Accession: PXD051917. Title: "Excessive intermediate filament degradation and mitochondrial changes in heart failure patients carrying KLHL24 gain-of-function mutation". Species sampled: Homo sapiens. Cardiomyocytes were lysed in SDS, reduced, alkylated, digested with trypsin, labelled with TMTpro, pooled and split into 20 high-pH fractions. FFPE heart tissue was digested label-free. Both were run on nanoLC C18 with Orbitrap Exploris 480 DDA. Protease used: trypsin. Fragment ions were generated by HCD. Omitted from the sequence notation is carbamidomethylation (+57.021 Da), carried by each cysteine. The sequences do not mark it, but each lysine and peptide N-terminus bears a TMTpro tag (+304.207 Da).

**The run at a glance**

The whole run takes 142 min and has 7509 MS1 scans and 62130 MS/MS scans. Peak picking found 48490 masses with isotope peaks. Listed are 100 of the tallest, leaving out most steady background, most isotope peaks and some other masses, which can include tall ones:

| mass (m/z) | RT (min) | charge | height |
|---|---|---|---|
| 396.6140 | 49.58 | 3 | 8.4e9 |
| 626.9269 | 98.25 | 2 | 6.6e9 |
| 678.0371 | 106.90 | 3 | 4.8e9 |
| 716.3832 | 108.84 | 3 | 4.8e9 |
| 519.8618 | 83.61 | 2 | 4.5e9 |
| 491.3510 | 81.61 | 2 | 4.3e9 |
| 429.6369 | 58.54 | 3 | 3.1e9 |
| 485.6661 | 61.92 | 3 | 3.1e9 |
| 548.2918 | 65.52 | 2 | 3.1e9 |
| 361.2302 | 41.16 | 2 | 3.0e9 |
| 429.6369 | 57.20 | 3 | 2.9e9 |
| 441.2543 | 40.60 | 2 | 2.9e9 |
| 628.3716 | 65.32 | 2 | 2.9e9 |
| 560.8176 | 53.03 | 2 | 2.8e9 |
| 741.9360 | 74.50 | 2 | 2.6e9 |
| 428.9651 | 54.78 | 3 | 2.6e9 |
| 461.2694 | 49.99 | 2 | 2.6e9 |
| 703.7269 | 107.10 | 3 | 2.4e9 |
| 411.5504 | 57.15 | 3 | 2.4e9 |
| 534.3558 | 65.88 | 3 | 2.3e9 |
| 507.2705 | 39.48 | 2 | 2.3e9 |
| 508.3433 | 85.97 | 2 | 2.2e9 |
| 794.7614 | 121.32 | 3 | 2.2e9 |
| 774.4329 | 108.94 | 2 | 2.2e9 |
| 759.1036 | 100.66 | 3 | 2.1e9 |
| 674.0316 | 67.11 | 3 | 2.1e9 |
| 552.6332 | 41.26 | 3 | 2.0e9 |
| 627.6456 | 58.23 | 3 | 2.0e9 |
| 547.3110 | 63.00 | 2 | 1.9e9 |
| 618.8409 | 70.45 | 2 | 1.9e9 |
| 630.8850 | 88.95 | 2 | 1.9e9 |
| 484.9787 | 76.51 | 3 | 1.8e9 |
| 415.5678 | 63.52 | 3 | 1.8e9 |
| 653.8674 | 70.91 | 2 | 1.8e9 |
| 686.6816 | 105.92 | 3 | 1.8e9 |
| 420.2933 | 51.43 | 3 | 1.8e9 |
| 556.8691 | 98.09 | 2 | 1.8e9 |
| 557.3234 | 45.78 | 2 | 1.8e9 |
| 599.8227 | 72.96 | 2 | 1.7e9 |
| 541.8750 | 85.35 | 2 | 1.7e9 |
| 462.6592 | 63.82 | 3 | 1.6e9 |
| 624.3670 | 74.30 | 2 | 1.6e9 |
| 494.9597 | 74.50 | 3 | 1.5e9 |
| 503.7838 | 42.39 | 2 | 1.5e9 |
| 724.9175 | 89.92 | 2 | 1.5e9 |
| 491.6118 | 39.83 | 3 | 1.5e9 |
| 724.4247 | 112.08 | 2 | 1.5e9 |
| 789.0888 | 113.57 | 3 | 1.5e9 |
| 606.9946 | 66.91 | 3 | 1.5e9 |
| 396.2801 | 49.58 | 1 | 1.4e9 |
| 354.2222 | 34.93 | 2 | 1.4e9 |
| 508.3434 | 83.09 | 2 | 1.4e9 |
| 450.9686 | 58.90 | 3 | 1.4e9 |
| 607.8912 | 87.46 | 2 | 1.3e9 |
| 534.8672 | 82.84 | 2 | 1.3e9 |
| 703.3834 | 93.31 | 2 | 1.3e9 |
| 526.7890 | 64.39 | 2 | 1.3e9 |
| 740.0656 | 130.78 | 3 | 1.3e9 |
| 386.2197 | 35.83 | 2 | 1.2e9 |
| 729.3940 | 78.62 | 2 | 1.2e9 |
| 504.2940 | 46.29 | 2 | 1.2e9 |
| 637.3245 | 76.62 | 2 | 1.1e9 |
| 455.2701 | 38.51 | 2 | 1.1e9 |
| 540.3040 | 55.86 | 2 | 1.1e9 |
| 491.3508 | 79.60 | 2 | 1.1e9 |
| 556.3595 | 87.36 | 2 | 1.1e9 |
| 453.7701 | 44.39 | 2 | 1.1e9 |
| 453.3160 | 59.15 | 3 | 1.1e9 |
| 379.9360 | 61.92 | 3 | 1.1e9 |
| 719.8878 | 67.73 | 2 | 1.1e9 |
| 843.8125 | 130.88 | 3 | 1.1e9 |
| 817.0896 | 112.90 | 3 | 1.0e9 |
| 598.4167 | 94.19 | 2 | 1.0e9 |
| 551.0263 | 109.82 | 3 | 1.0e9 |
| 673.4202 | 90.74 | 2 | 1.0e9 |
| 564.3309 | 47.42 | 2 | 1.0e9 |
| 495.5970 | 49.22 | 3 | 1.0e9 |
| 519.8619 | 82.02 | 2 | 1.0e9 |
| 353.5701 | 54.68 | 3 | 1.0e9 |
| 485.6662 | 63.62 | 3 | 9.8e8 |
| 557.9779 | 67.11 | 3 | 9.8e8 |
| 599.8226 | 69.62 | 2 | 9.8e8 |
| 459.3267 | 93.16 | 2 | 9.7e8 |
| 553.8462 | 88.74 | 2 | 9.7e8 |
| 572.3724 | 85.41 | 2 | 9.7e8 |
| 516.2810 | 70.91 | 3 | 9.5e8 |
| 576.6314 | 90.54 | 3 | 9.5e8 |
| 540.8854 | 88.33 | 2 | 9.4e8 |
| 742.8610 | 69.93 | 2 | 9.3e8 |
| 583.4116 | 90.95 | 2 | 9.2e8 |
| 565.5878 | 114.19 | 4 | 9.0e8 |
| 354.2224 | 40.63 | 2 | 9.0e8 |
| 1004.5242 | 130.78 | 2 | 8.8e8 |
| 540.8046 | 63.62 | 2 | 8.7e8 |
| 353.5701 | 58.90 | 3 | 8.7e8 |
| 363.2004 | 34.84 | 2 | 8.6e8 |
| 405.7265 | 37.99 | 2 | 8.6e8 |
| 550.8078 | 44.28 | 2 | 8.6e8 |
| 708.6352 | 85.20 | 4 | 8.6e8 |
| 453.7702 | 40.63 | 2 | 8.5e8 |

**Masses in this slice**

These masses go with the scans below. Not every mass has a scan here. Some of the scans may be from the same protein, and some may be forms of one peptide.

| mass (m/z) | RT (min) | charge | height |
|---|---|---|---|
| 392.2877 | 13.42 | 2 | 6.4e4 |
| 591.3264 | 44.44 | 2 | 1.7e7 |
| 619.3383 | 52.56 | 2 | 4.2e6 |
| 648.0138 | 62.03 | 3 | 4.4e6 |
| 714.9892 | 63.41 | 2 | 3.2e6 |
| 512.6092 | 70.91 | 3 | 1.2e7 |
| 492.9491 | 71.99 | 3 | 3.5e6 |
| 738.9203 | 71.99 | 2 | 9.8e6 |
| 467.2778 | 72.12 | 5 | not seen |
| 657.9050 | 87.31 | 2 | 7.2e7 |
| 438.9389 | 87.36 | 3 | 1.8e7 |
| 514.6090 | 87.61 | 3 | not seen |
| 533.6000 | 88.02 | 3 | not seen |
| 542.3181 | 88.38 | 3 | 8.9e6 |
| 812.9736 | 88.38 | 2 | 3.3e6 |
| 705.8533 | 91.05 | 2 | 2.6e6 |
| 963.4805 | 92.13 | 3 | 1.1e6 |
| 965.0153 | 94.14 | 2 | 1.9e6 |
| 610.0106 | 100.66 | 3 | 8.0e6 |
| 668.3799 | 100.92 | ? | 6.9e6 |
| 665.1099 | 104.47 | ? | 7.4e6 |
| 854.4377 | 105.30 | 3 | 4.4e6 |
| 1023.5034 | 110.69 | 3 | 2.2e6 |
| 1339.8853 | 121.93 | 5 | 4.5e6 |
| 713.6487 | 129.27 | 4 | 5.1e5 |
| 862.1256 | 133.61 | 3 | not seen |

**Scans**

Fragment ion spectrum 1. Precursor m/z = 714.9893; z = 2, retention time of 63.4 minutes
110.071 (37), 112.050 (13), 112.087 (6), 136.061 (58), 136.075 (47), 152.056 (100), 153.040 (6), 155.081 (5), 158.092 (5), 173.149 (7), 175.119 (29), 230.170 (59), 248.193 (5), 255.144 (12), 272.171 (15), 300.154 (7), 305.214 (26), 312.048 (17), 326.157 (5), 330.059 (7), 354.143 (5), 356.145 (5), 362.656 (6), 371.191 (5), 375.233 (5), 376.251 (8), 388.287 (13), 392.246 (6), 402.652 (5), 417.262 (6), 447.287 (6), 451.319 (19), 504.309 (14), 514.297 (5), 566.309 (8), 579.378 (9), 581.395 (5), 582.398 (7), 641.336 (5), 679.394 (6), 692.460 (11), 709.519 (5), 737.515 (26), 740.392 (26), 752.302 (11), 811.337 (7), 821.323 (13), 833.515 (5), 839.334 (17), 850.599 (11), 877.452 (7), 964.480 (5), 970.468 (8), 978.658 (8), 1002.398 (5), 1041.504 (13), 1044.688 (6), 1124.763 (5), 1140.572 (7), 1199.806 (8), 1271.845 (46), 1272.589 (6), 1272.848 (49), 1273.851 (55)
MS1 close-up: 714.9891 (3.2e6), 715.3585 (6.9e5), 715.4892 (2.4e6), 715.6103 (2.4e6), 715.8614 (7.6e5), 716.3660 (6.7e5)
Call: unassigned

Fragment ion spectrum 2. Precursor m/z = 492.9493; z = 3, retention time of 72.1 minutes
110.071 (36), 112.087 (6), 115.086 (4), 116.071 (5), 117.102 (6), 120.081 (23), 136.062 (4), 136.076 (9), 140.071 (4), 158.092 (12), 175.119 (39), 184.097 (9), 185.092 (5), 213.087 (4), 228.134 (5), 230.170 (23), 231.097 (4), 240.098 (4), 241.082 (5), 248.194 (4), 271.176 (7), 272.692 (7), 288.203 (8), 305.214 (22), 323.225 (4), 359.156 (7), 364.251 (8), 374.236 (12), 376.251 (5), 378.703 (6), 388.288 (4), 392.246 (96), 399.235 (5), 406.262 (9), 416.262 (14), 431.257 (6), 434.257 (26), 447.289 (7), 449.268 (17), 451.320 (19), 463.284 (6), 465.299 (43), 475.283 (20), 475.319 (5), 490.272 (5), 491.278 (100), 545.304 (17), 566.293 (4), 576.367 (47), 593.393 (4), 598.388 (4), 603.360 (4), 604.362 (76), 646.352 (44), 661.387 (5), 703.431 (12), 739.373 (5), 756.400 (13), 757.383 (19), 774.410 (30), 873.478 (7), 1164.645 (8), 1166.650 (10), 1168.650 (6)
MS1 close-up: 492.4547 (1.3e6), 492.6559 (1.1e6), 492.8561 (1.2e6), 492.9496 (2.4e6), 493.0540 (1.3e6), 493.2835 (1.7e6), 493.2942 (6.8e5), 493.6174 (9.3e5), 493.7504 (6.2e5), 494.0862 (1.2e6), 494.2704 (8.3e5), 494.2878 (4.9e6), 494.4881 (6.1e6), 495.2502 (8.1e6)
Call: EGIVQTEQIR, probability 99%
From: Parafibromin (CDC73, Q6P1J9)
Labelled peaks: R-NH3 immonium at 112.087; y1-NH3 at 158.092; y1 at 175.119; int. TE-H2O at 213.087; int. VQ at 228.134; int. TE at 231.097; y2-NH3 at 271.176; y2 at 288.203; whole tag at 305.214; int. QTE at 359.156; y6-H2O++ at 378.703; y3-NH3 at 399.235; a1 at 406.262; y3 at 416.262; b1 at 434.257; a2 at 463.284; b2 at 491.278; y4 at 545.304; a3 at 576.367; b3 at 604.362; y5 at 646.352; b4 at 703.431; y6-H2O at 756.400; y6-NH3 at 757.383; y6 at 774.410; y7 at 873.478

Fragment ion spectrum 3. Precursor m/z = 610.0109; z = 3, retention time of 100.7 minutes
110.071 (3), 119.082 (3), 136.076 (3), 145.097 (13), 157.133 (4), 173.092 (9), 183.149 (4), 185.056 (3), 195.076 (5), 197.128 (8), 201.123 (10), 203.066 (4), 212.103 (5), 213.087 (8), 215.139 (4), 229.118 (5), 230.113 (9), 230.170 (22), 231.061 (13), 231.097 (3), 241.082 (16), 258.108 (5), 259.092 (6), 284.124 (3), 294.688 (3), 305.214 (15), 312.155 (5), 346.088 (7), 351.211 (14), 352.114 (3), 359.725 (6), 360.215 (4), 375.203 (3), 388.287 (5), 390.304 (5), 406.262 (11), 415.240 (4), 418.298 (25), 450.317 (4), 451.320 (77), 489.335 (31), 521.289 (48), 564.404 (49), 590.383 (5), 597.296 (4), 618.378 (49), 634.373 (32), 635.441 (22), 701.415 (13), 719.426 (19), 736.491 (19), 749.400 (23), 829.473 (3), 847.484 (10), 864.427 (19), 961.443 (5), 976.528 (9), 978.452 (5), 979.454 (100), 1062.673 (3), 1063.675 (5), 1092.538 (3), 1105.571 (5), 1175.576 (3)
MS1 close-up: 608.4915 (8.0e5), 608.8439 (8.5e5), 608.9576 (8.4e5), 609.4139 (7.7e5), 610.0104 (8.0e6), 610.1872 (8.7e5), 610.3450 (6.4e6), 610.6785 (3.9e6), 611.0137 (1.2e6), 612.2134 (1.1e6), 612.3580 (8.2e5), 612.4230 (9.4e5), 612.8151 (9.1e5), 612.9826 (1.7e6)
Call: TDLDDDITALK, probability 99%
From: Parafibromin (CDC73, Q6P1J9)
Labelled peaks: int. TA-CO at 145.097; int. TA at 173.092; int. IT-H2O at 197.128; int. DL-CO at 201.123; int. DD-CO at 203.066; int. IT at 215.139; int. DL at 229.118; int. DD at 231.061; whole tag at 305.214; int. DDD at 346.088; b1 at 406.262; y1 at 451.320; b2 at 521.289; y2 at 564.404; b3 at 634.373; y3 at 635.441; y4 at 736.491; b4 at 749.400; b5 at 864.427; b6-H2O at 961.443; b6 at 979.454; b7 at 1092.538; b8-H2O at 1175.576

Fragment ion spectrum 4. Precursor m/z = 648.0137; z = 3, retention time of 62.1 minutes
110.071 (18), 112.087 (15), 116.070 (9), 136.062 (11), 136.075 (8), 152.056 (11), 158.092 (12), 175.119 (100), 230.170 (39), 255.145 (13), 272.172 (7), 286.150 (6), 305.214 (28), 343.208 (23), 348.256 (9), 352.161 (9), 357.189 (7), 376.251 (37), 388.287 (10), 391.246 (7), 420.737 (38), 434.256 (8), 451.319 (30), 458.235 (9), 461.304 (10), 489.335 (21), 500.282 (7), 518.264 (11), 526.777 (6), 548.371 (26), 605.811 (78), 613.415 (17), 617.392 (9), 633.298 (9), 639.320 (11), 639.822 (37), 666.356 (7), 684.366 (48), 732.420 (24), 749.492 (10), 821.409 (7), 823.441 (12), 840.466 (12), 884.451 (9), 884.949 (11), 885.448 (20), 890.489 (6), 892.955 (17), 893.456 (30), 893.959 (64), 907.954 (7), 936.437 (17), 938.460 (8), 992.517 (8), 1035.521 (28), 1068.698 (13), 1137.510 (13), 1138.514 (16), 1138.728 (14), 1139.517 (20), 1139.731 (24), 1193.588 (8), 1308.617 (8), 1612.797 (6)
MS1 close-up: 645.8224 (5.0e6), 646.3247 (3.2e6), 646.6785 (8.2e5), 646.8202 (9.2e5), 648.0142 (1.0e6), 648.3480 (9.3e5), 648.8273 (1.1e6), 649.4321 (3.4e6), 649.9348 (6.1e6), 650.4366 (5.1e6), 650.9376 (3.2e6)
Call: ALQDSAPDRPSPVER, probability 99%
From: Histone-lysine N-methyltransferase EHMT1 (EHMT1, Q9H9B1)
Labelled peaks: R-NH3 immonium at 112.087; y1-NH3 at 158.092; y1 at 175.119; y2-H2O at 286.150; whole tag at 305.214; a1 at 348.256; b1 at 376.251; y7++ at 420.737; b2 at 489.335; y4 at 500.282; y9-NH3++ at 518.264; y9++ at 526.777; y11++ at 605.811; b3 at 617.392; y6-H2O at 666.356; y6 at 684.366; b4 at 732.420; y7-NH3 at 823.441; y7 at 840.466; b6 at 890.489; y8-NH3 at 938.460; y9-NH3 at 1035.521; y11-NH3 at 1193.588; y12-NH3 at 1308.617

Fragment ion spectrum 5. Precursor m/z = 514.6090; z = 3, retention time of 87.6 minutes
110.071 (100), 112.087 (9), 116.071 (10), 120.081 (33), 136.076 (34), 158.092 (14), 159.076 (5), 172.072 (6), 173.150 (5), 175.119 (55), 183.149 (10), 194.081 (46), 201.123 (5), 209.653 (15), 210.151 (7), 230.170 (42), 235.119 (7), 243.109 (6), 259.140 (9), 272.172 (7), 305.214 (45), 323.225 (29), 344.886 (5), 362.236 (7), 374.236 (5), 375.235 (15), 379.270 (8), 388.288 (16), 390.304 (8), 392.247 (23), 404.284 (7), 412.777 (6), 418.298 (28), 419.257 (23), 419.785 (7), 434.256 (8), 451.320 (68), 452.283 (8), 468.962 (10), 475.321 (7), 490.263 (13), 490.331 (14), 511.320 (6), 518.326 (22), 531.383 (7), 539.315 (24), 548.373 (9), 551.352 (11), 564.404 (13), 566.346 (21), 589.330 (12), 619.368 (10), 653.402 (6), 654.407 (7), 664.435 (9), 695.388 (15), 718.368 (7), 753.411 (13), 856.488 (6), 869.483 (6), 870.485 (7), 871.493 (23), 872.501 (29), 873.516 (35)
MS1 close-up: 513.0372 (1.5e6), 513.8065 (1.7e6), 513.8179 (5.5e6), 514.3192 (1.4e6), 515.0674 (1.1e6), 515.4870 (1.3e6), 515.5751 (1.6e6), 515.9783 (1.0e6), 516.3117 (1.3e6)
Call: SFVDAEVDVTR, probability 99%
From: Parafibromin (CDC73, Q6P1J9)
Labelled peaks: R-NH3 immonium at 112.087; F immonium at 120.081; y1-NH3 at 158.092; y1 at 175.119; y2-NH3 at 259.140; whole tag at 305.214; y3 at 375.235; b1 at 392.247; y4 at 490.263; a2 at 511.320; b2 at 539.315; y5 at 589.330; y6 at 718.368; b4 at 753.411

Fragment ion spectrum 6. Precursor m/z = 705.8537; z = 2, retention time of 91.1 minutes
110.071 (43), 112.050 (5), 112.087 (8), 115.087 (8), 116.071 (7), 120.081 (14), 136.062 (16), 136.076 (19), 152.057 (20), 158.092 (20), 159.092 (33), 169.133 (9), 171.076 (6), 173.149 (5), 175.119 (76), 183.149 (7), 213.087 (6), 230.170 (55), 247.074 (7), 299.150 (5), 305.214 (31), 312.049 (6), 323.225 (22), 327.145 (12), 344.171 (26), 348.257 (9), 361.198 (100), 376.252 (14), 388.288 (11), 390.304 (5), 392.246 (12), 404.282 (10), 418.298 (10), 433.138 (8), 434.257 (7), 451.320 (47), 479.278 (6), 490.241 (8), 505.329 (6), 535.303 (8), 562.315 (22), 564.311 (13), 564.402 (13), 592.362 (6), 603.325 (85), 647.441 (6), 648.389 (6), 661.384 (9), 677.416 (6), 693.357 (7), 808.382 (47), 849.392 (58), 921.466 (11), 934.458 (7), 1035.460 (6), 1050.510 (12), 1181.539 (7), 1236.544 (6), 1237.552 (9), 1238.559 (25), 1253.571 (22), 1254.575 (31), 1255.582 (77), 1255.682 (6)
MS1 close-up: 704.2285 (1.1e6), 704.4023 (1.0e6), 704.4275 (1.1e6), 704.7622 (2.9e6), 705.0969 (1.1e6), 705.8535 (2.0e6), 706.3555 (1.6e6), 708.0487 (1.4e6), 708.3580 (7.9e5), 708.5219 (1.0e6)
Call: AADMDLEWR, probability 99%
From: Plexin-A1 (PLXNA1, Q9UIW2) (or a close relative)
Labelled peaks: R-NH3 immonium at 112.087; y1-NH3 at 158.092; W immonium at 159.092; y1 at 175.119; int. DM at 247.074; whole tag at 305.214; y2-NH3 at 344.171; a1 at 348.257; y2 at 361.198; b1 at 376.252; int. ADMD at 433.138; y3 at 490.241; b3 at 562.315; y4 at 603.325; b4 at 693.357; b5 at 808.382; y6 at 849.392; b6 at 921.466; y8 at 1035.460; b7 at 1050.510

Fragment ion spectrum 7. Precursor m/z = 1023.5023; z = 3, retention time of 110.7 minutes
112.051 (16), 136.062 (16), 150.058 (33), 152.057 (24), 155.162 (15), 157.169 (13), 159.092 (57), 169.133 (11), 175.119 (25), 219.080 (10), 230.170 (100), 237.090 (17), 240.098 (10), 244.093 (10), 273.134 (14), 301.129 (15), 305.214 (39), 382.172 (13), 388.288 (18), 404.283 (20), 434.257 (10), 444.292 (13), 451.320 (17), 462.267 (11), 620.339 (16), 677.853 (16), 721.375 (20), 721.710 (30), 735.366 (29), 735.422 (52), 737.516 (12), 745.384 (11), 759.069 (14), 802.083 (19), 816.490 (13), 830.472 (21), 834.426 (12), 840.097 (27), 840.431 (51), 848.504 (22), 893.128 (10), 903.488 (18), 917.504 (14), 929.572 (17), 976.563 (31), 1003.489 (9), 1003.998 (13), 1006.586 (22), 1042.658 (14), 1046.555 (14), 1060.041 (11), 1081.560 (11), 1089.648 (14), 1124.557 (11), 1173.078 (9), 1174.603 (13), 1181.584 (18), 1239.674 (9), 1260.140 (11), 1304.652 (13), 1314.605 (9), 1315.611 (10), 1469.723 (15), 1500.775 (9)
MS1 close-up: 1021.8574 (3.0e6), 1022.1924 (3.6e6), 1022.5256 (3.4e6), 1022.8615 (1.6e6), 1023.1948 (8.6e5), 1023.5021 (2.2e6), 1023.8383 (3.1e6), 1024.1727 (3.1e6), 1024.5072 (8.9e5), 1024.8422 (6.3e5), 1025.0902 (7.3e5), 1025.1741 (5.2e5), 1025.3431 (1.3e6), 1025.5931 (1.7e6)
Call: KEEEDDDMKELENWAGSM, probability 90%
From: Charged multivesicular body protein 4b (CHMP4B, Q9H444)
Labelled peaks: y1 at 150.058; W immonium at 159.092; y2-H2O at 219.080; y2 at 237.090; whole tag at 305.214; b5++ at 620.339; b6++ at 677.853; b7++ at 735.366; b1 at 737.516; b10++ at 1081.560; b5 at 1239.674; b7 at 1469.723

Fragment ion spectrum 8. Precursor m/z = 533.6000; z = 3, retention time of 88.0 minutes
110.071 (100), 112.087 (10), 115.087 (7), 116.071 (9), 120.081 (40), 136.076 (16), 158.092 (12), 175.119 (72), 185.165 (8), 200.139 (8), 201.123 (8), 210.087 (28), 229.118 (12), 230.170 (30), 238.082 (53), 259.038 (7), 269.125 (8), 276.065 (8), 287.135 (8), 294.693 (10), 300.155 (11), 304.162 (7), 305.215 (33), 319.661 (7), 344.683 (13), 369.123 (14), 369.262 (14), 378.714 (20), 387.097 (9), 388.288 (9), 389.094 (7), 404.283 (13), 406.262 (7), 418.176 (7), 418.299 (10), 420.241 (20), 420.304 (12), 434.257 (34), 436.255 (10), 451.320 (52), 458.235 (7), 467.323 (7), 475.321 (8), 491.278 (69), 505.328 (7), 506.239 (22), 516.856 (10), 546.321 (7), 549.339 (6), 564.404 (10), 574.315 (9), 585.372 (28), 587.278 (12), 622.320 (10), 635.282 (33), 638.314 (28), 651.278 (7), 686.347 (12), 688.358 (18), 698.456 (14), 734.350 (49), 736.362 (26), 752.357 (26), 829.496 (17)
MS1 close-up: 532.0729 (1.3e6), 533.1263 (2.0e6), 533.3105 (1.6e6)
Call: EGM(ox)NIVEAMER, probability 99%
From: Peptidyl-prolyl cis-trans isomerase A (PPIA, P62937)
Labelled peaks: R-NH3 immonium at 112.087; y1-NH3 at 158.092; y1 at 175.119; y2-NH3 at 287.135; int. VEA at 300.155; y2 at 304.162; whole tag at 305.215; a1 at 406.262; y3-NH3 at 418.176; b1 at 434.257; b2 at 491.278; y4 at 506.239; b3-CH4SO at 574.315; y5 at 635.282; b3 at 638.314; b4-CH4SO at 688.358; y6 at 734.350; b4 at 752.357

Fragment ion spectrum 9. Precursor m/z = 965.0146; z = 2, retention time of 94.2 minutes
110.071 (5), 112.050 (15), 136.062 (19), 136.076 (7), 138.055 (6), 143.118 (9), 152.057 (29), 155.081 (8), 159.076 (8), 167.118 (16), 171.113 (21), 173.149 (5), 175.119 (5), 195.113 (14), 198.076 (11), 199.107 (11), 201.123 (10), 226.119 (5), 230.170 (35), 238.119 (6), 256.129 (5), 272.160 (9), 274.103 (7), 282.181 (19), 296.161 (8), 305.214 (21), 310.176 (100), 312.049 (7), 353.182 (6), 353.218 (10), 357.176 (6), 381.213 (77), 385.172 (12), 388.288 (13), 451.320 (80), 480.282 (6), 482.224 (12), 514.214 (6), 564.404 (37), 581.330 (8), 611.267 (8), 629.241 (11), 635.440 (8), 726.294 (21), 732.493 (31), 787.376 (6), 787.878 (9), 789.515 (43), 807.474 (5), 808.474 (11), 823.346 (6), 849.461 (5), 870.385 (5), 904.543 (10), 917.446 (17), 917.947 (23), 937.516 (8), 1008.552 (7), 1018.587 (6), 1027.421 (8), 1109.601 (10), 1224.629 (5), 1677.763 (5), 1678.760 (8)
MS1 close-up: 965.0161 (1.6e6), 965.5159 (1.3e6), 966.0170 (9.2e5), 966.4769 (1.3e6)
Call: not identified

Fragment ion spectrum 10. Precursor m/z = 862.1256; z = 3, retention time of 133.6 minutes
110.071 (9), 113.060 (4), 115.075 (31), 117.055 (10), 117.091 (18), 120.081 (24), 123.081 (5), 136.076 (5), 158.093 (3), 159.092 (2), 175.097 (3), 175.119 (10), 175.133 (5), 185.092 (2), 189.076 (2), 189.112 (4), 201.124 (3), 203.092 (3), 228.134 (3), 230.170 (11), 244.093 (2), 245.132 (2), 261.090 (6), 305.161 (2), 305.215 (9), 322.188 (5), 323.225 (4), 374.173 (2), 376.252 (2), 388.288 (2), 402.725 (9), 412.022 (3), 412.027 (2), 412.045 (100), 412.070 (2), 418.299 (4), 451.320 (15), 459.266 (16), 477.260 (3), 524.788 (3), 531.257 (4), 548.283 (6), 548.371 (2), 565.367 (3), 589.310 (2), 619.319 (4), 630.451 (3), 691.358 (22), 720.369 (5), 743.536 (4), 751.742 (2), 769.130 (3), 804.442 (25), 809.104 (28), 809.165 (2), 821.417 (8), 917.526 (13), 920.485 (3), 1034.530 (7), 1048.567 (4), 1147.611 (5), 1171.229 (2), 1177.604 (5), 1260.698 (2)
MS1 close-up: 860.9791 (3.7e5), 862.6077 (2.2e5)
Call: GDVDILMEFLLNVTTAPEFR, probability 99%
From: Cytochrome b-c1 complex subunit 2, mitochondrial (UQCRC2, P22695)
Labelled peaks: F immonium at 120.081; y1-NH3 at 158.093; y1 at 175.119; y2-NH3 at 305.161; whole tag at 305.215; y2 at 322.188; int. LME at 374.173; b2 at 477.260; y4-NH3 at 531.257; y4 at 548.283; y5 at 619.319; b4 at 691.358; y6 at 720.369; b5 at 804.442; y7 at 821.417; b6 at 917.526; y8 at 920.485; y9 at 1034.530; b7 at 1048.567; y10 at 1147.611; b8 at 1177.604; y11 at 1260.698

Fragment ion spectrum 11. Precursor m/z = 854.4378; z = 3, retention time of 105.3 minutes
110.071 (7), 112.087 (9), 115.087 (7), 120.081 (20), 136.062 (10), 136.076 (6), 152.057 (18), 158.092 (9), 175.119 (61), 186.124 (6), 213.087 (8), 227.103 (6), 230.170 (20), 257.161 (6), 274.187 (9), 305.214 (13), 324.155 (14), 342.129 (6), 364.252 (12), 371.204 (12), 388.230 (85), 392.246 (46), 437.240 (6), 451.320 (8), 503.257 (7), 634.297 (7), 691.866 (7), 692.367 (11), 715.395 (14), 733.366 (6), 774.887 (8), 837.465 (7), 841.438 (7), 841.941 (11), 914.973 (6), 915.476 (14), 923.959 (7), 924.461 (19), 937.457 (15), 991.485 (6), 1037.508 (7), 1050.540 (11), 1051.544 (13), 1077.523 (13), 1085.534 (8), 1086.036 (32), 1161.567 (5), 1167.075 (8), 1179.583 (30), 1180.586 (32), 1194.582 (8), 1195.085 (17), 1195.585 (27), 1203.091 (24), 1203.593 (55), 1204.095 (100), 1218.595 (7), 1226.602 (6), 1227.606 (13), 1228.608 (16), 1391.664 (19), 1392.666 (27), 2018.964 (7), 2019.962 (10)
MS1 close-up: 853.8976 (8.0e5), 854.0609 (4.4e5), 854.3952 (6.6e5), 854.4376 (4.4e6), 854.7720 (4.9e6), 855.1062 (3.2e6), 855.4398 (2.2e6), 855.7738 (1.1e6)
Call: SPPELGERPDELGFVMDNVR, probability 99%
From: Plexin-A1 (PLXNA1, Q9UIW2)
Labelled peaks: R-NH3 immonium at 112.087; F immonium at 120.081; y1-NH3 at 158.092; y1 at 175.119; y2-NH3 at 257.161; y2 at 274.187; whole tag at 305.214; int. PPE at 324.155; int. PDE at 342.129; a1 at 364.252; y3-NH3 at 371.204; y3 at 388.230; b1 at 392.246; int. PPEL at 437.240; y4 at 503.257; y5 at 634.297; b10++ at 691.866; b10++ 13C at 692.367; b4 at 715.395; y6 at 733.366; b13++ at 841.438; b13++ 13C at 841.941; b14++ at 914.973; y16++ at 923.959; y8 at 937.457; y9 at 1050.540; y9 13C at 1051.544; y19++ at 1085.534; y10-H2O at 1161.567; y10 at 1179.583; y10 13C at 1180.586; y12 at 1391.664; y12 13C at 1392.666

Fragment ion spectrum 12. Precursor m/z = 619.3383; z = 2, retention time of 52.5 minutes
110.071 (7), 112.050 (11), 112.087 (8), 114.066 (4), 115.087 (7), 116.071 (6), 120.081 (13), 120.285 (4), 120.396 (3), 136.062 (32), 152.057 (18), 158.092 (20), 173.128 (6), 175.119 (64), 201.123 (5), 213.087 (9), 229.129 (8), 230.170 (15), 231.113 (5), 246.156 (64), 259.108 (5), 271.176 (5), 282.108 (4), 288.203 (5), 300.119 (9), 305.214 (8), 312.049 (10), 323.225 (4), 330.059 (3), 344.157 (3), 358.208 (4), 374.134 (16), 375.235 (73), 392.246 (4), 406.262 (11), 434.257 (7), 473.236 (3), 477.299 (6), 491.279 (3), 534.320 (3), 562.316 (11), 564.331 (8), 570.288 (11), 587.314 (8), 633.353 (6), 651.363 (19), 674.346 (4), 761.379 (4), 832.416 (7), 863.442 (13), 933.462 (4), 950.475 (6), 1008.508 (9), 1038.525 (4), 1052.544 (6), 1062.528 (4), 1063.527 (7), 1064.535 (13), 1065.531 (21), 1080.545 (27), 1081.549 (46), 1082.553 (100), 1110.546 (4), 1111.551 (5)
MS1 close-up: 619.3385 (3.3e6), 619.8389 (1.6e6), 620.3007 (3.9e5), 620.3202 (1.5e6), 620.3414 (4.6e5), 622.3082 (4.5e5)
Call: TASSPDSLR, probability 99%
From: Plexin-A1 (PLXNA1, Q9UIW2) (or a close relative)
Labelled peaks: R-NH3 immonium at 112.087; y1-NH3 at 158.092; y1 at 175.119; y2-NH3 at 271.176; int. SPD-H2O at 282.108; y2 at 288.203; int. SPD at 300.119; whole tag at 305.214; y3-NH3 at 358.208; y3 at 375.235; b1 at 406.262; y4-NH3 at 473.236; b2 at 477.299; b3 at 564.331; y5-NH3 at 570.288; y5 at 587.314; b4-H2O at 633.353; b4 at 651.363; y6 at 674.346; y7 at 761.379; y8 at 832.416; b6 at 863.442; b7 at 950.475

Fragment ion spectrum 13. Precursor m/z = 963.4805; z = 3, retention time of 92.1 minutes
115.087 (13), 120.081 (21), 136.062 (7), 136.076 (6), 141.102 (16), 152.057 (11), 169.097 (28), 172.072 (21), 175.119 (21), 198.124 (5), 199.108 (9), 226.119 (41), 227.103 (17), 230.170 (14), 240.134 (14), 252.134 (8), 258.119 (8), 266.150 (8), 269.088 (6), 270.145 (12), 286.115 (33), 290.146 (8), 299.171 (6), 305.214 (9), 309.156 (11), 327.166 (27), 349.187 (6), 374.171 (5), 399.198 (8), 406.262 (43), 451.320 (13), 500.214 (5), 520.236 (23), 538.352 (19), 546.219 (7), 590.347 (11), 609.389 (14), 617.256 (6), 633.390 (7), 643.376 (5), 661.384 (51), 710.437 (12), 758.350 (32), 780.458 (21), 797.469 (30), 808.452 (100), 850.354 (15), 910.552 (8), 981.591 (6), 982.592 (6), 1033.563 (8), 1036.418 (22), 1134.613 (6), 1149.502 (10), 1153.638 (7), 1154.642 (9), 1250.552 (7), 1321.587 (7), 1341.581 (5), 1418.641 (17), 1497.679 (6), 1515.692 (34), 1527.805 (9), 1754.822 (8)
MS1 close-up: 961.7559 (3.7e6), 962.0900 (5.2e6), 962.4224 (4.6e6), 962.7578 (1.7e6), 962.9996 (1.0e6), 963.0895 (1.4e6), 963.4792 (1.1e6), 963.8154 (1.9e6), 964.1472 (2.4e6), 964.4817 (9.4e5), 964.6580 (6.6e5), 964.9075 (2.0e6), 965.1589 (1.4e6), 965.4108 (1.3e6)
Call: TPSAFPQTPAAPPATLGEGSADTEDR, probability 99%
From: Histone-lysine N-methyltransferase EHMT1 (EHMT1, Q9H9B1)
Labelled peaks: F immonium at 120.081; int. PA-CO at 141.102; int. PA at 169.097; y1 at 175.119; int. PQ-CO at 198.124; int. TP at 199.108; int. PQ at 226.119; int. PAA at 240.134; int. TPA-H2O at 252.134; int. APP at 266.150; int. TPA at 270.145; y2 at 290.146; whole tag at 305.214; int. PQT-H2O at 309.156; int. PQT at 327.166; b1 at 406.262; y4 at 520.236; b3 at 590.347; y5-H2O at 617.256; a4 at 633.390; b4-H2O at 643.376; b4 at 661.384; y15++ at 758.350; a5 at 780.458; b5 at 808.452; y8 at 850.354; b7 at 1033.563; y10 at 1036.418; b8 at 1134.613; y11 at 1149.502; y12 at 1250.552; y13 at 1321.587; y14 at 1418.641; y15-H2O at 1497.679; y15 at 1515.692; y18 at 1754.822

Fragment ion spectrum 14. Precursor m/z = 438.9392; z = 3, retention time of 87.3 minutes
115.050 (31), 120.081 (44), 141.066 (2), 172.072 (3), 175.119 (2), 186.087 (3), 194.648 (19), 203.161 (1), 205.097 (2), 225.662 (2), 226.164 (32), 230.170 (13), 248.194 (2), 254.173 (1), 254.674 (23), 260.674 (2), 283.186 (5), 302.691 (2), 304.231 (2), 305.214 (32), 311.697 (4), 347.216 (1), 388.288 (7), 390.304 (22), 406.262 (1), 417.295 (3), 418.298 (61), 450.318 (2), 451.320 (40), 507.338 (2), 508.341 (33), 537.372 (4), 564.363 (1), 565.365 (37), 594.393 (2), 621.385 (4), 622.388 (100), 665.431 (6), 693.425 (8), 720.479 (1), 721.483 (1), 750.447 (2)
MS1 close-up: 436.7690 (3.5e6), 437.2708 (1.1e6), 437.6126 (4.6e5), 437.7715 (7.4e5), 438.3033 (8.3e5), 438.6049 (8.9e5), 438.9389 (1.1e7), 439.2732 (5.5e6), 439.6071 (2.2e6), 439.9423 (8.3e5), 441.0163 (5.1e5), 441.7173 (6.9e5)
Call: LFGAGGGK, probability 99%
From: Charged multivesicular body protein 4b (CHMP4B, Q9H444)
Labelled peaks: int. GG at 115.050; F immonium at 120.081; int. GGG at 172.072; int. GAG at 186.087; int. FG at 205.097; y1++ at 226.164; y2++ at 254.674; y3++ at 283.186; whole tag at 305.214; y4++ at 311.697; y5++ at 347.216; a1 at 390.304; b1 at 418.298; y1 at 451.320; y2 at 508.341; a2 at 537.372; b2 at 565.365; a3 at 594.393; b3 at 622.388; a4 at 665.431; b4 at 693.425; b5 at 750.447

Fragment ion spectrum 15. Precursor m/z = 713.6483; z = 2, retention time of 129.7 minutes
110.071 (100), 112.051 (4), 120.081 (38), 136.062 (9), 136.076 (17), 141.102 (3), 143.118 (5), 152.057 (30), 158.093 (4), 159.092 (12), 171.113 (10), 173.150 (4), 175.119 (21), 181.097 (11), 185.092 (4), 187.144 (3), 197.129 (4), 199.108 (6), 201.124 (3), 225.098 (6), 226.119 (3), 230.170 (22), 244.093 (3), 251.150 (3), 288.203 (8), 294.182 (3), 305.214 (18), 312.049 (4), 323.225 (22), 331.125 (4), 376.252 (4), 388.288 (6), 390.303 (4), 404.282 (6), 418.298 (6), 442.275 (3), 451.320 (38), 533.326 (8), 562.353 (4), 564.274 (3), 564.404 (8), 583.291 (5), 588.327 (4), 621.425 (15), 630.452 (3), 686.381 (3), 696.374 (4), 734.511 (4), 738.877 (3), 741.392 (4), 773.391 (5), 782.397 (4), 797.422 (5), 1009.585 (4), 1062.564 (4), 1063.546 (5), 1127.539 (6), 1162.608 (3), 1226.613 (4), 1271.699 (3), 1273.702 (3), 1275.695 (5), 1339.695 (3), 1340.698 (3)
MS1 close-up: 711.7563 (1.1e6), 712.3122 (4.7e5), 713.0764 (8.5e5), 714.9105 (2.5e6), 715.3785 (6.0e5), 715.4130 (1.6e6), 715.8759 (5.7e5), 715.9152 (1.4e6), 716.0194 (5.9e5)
Call: unknown

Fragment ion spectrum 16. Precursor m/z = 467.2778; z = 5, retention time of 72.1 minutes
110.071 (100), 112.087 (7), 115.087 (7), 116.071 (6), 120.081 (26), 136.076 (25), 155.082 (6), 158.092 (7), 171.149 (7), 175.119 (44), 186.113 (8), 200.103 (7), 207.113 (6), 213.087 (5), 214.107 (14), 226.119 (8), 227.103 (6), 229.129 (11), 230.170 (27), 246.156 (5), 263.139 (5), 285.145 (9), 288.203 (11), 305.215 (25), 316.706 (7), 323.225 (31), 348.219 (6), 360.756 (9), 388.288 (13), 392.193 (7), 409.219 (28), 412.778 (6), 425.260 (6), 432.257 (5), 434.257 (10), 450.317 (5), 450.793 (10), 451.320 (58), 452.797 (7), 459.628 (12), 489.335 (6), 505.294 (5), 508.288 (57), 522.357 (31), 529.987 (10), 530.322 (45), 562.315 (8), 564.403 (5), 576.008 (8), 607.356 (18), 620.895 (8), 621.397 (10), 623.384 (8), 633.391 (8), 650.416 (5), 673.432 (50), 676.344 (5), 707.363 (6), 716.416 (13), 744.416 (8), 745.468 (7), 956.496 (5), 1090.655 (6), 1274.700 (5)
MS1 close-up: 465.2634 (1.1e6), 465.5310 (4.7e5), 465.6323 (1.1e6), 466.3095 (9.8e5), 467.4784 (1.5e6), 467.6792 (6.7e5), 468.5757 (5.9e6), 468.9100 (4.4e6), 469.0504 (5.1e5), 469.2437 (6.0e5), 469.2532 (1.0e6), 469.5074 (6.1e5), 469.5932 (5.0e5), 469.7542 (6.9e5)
Call: no confident match

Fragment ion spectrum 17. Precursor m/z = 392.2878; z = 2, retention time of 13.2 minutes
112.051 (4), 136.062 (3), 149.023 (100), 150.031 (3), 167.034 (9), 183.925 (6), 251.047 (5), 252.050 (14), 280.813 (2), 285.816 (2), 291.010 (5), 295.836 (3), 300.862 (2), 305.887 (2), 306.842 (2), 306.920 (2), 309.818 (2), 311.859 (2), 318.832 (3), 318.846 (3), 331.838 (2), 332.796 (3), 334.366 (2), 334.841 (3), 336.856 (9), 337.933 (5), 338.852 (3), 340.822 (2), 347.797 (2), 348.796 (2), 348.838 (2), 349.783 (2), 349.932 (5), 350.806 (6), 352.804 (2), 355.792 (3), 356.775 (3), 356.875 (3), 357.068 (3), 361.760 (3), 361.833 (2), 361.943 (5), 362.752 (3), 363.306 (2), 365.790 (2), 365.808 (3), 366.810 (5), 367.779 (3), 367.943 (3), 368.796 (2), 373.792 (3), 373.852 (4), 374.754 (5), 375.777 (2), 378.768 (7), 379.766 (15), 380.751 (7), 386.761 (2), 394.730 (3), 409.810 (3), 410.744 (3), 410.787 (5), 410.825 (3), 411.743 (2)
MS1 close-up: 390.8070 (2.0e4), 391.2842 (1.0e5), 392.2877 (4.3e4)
Call: no confident match

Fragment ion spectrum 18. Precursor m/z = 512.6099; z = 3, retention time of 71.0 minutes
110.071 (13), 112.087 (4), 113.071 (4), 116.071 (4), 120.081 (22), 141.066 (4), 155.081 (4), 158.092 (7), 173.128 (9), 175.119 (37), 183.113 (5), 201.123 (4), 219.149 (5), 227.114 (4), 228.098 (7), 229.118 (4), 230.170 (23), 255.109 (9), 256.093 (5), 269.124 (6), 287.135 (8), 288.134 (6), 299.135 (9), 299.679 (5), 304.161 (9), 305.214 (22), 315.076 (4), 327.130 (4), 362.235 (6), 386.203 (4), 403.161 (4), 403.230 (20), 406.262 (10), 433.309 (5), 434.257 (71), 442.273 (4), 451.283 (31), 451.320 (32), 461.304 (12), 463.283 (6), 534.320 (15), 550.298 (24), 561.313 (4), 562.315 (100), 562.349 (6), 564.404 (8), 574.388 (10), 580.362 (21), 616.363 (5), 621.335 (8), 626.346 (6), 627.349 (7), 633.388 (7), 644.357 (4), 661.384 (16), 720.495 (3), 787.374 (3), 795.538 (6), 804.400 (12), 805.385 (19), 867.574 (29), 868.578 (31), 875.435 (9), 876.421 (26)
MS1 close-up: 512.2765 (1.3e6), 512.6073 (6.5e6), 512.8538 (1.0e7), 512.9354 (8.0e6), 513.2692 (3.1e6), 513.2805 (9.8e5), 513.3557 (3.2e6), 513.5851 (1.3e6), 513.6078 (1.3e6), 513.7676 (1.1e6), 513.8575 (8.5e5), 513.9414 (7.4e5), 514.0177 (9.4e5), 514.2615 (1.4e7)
Call: unknown

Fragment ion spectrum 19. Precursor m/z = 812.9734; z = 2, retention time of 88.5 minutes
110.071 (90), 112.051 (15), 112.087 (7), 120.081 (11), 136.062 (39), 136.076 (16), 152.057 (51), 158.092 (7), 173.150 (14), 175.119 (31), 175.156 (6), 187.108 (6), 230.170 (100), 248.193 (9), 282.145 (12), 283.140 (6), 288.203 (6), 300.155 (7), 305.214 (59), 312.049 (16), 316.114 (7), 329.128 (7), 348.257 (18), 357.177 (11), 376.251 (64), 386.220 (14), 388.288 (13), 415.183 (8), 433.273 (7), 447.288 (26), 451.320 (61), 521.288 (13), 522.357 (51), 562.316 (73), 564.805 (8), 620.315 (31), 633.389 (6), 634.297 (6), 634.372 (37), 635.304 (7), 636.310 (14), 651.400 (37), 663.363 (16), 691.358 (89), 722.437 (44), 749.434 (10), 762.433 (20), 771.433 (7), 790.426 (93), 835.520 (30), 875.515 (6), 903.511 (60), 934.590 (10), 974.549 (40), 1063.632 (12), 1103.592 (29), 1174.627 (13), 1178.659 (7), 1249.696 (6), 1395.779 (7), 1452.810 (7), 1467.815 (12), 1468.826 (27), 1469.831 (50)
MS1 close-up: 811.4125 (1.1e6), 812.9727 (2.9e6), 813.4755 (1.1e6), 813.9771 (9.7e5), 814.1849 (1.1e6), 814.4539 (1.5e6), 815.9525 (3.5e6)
Call: AADEVLAEAK, probability 99%
From: Parafibromin (CDC73, Q6P1J9)
Labelled peaks: whole tag at 305.214; int. ADE at 316.114; a1 at 348.257; b1 at 376.251; int. ADEV at 415.183; b2 at 447.288; y1 at 451.320; y2 at 522.357; b3 at 562.316; y3-H2O at 633.389; y3-NH3 at 634.372; y3 at 651.400; a4 at 663.363; b4 at 691.358; y4 at 722.437; a5 at 762.433; b5 at 790.426; y5 at 835.520; a6 at 875.515; b6 at 903.511; y6 at 934.590; b7 at 974.549; y7 at 1063.632; b8 at 1103.592; b9 at 1174.627; y8 at 1178.659; y9 at 1249.696

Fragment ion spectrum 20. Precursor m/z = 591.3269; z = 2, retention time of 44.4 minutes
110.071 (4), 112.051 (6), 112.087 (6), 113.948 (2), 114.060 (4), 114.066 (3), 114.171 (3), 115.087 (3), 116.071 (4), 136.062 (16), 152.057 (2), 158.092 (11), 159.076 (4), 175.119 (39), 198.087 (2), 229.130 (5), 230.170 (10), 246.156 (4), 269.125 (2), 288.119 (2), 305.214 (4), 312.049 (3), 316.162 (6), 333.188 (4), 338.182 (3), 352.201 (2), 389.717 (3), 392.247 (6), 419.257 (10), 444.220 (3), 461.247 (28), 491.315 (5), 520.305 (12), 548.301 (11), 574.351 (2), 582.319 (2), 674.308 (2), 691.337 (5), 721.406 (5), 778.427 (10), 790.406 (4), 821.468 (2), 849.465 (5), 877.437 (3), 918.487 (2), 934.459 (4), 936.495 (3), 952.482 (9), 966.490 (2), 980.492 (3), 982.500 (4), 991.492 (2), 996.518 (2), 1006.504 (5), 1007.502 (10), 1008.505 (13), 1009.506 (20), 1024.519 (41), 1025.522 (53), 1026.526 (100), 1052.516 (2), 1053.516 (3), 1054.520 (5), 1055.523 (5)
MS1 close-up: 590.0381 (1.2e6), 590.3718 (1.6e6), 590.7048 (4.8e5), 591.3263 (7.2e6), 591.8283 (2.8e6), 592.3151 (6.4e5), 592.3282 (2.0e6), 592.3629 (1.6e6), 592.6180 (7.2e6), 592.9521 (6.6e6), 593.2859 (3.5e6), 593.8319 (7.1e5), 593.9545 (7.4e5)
Call: SVTEGASAR, probability 99%
From: Parafibromin (CDC73, Q6P1J9)
Labelled peaks: R-NH3 immonium at 112.087; y1-NH3 at 158.092; y1 at 175.119; y2-NH3 at 229.130; y2 at 246.156; int. TEG at 288.119; whole tag at 305.214; y3-NH3 at 316.162; y3 at 333.188; b1 at 392.247; y5-NH3 at 444.220; y5 at 461.247; b2 at 491.315; b3-H2O at 574.351; precursor-H2O++ at 582.319; y7-NH3 at 674.308; y7 at 691.337; b4 at 721.406; b5 at 778.427; y8 at 790.406; a6 at 821.468; b6 at 849.465; b7-H2O at 918.487; b7 at 936.495

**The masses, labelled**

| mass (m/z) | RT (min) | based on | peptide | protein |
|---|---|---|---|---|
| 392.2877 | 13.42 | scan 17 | no label | - |
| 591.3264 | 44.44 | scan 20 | SVTEGASAR | CDC73 |
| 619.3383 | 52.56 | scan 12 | TASSPDSLR | PLXNA1 (or a close relative) |
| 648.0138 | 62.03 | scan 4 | ALQDSAPDRPSPVER | EHMT1 |
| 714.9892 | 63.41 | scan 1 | no label | - |
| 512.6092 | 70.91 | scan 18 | no label | - |
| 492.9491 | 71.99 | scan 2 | EGIVQTEQIR | CDC73 |
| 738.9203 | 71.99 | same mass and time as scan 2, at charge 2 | EGIVQTEQIR | CDC73 |
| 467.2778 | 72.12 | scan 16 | no label | - |
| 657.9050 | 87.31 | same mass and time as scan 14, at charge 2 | LFGAGGGK | CHMP4B |
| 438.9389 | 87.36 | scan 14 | LFGAGGGK | CHMP4B |
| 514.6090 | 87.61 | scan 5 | SFVDAEVDVTR | CDC73 |
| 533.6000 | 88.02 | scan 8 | EGM(ox)NIVEAMER | PPIA |
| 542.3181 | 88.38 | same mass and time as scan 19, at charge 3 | AADEVLAEAK | CDC73 |
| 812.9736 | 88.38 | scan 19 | AADEVLAEAK | CDC73 |
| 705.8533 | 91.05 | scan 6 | AADMDLEWR | PLXNA1 (or a close relative) |
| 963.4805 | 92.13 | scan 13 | TPSAFPQTPAAPPATLGEGSADTEDR | EHMT1 |
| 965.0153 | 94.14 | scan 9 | no label | - |
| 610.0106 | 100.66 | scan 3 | TDLDDDITALK | CDC73 |
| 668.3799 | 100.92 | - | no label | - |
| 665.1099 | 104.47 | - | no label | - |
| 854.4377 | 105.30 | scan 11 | SPPELGERPDELGFVMDNVR | PLXNA1 |
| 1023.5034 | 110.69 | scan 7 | KEEEDDDMKELENWAGSM | CHMP4B |
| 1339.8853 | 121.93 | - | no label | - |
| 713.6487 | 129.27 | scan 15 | no label | - |
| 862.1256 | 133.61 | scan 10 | GDVDILMEFLLNVTTAPEFR | UQCRC2 |

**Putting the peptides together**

- Scans 2, 3, 5, 19 and 20: 5 peptides of Parafibromin (CDC73, Q6P1J9). These scans cover residues 127-136, 162-171, 199-209, 212-222 and 322-330 of its 531 residues.
- Scans 4 and 13: 2 peptides of Histone-lysine N-methyltransferase EHMT1 (EHMT1, Q9H9B1). These scans cover residues 164-189 and 994-1008 of its 1298 residues.
- Scans 6, 11 and 12: 3 peptides of Plexin-A1 (PLXNA1, Q9UIW2). These scans cover residues 1115-1134, 1551-1559 and 1629-1637 of its 1896 residues. 2 of the peptides could also come from a close relative.
- Scans 7 and 14: 2 peptides of Charged multivesicular body protein 4b (CHMP4B, Q9H444). These scans cover residues 7-14 and 207-224 of its 224 residues.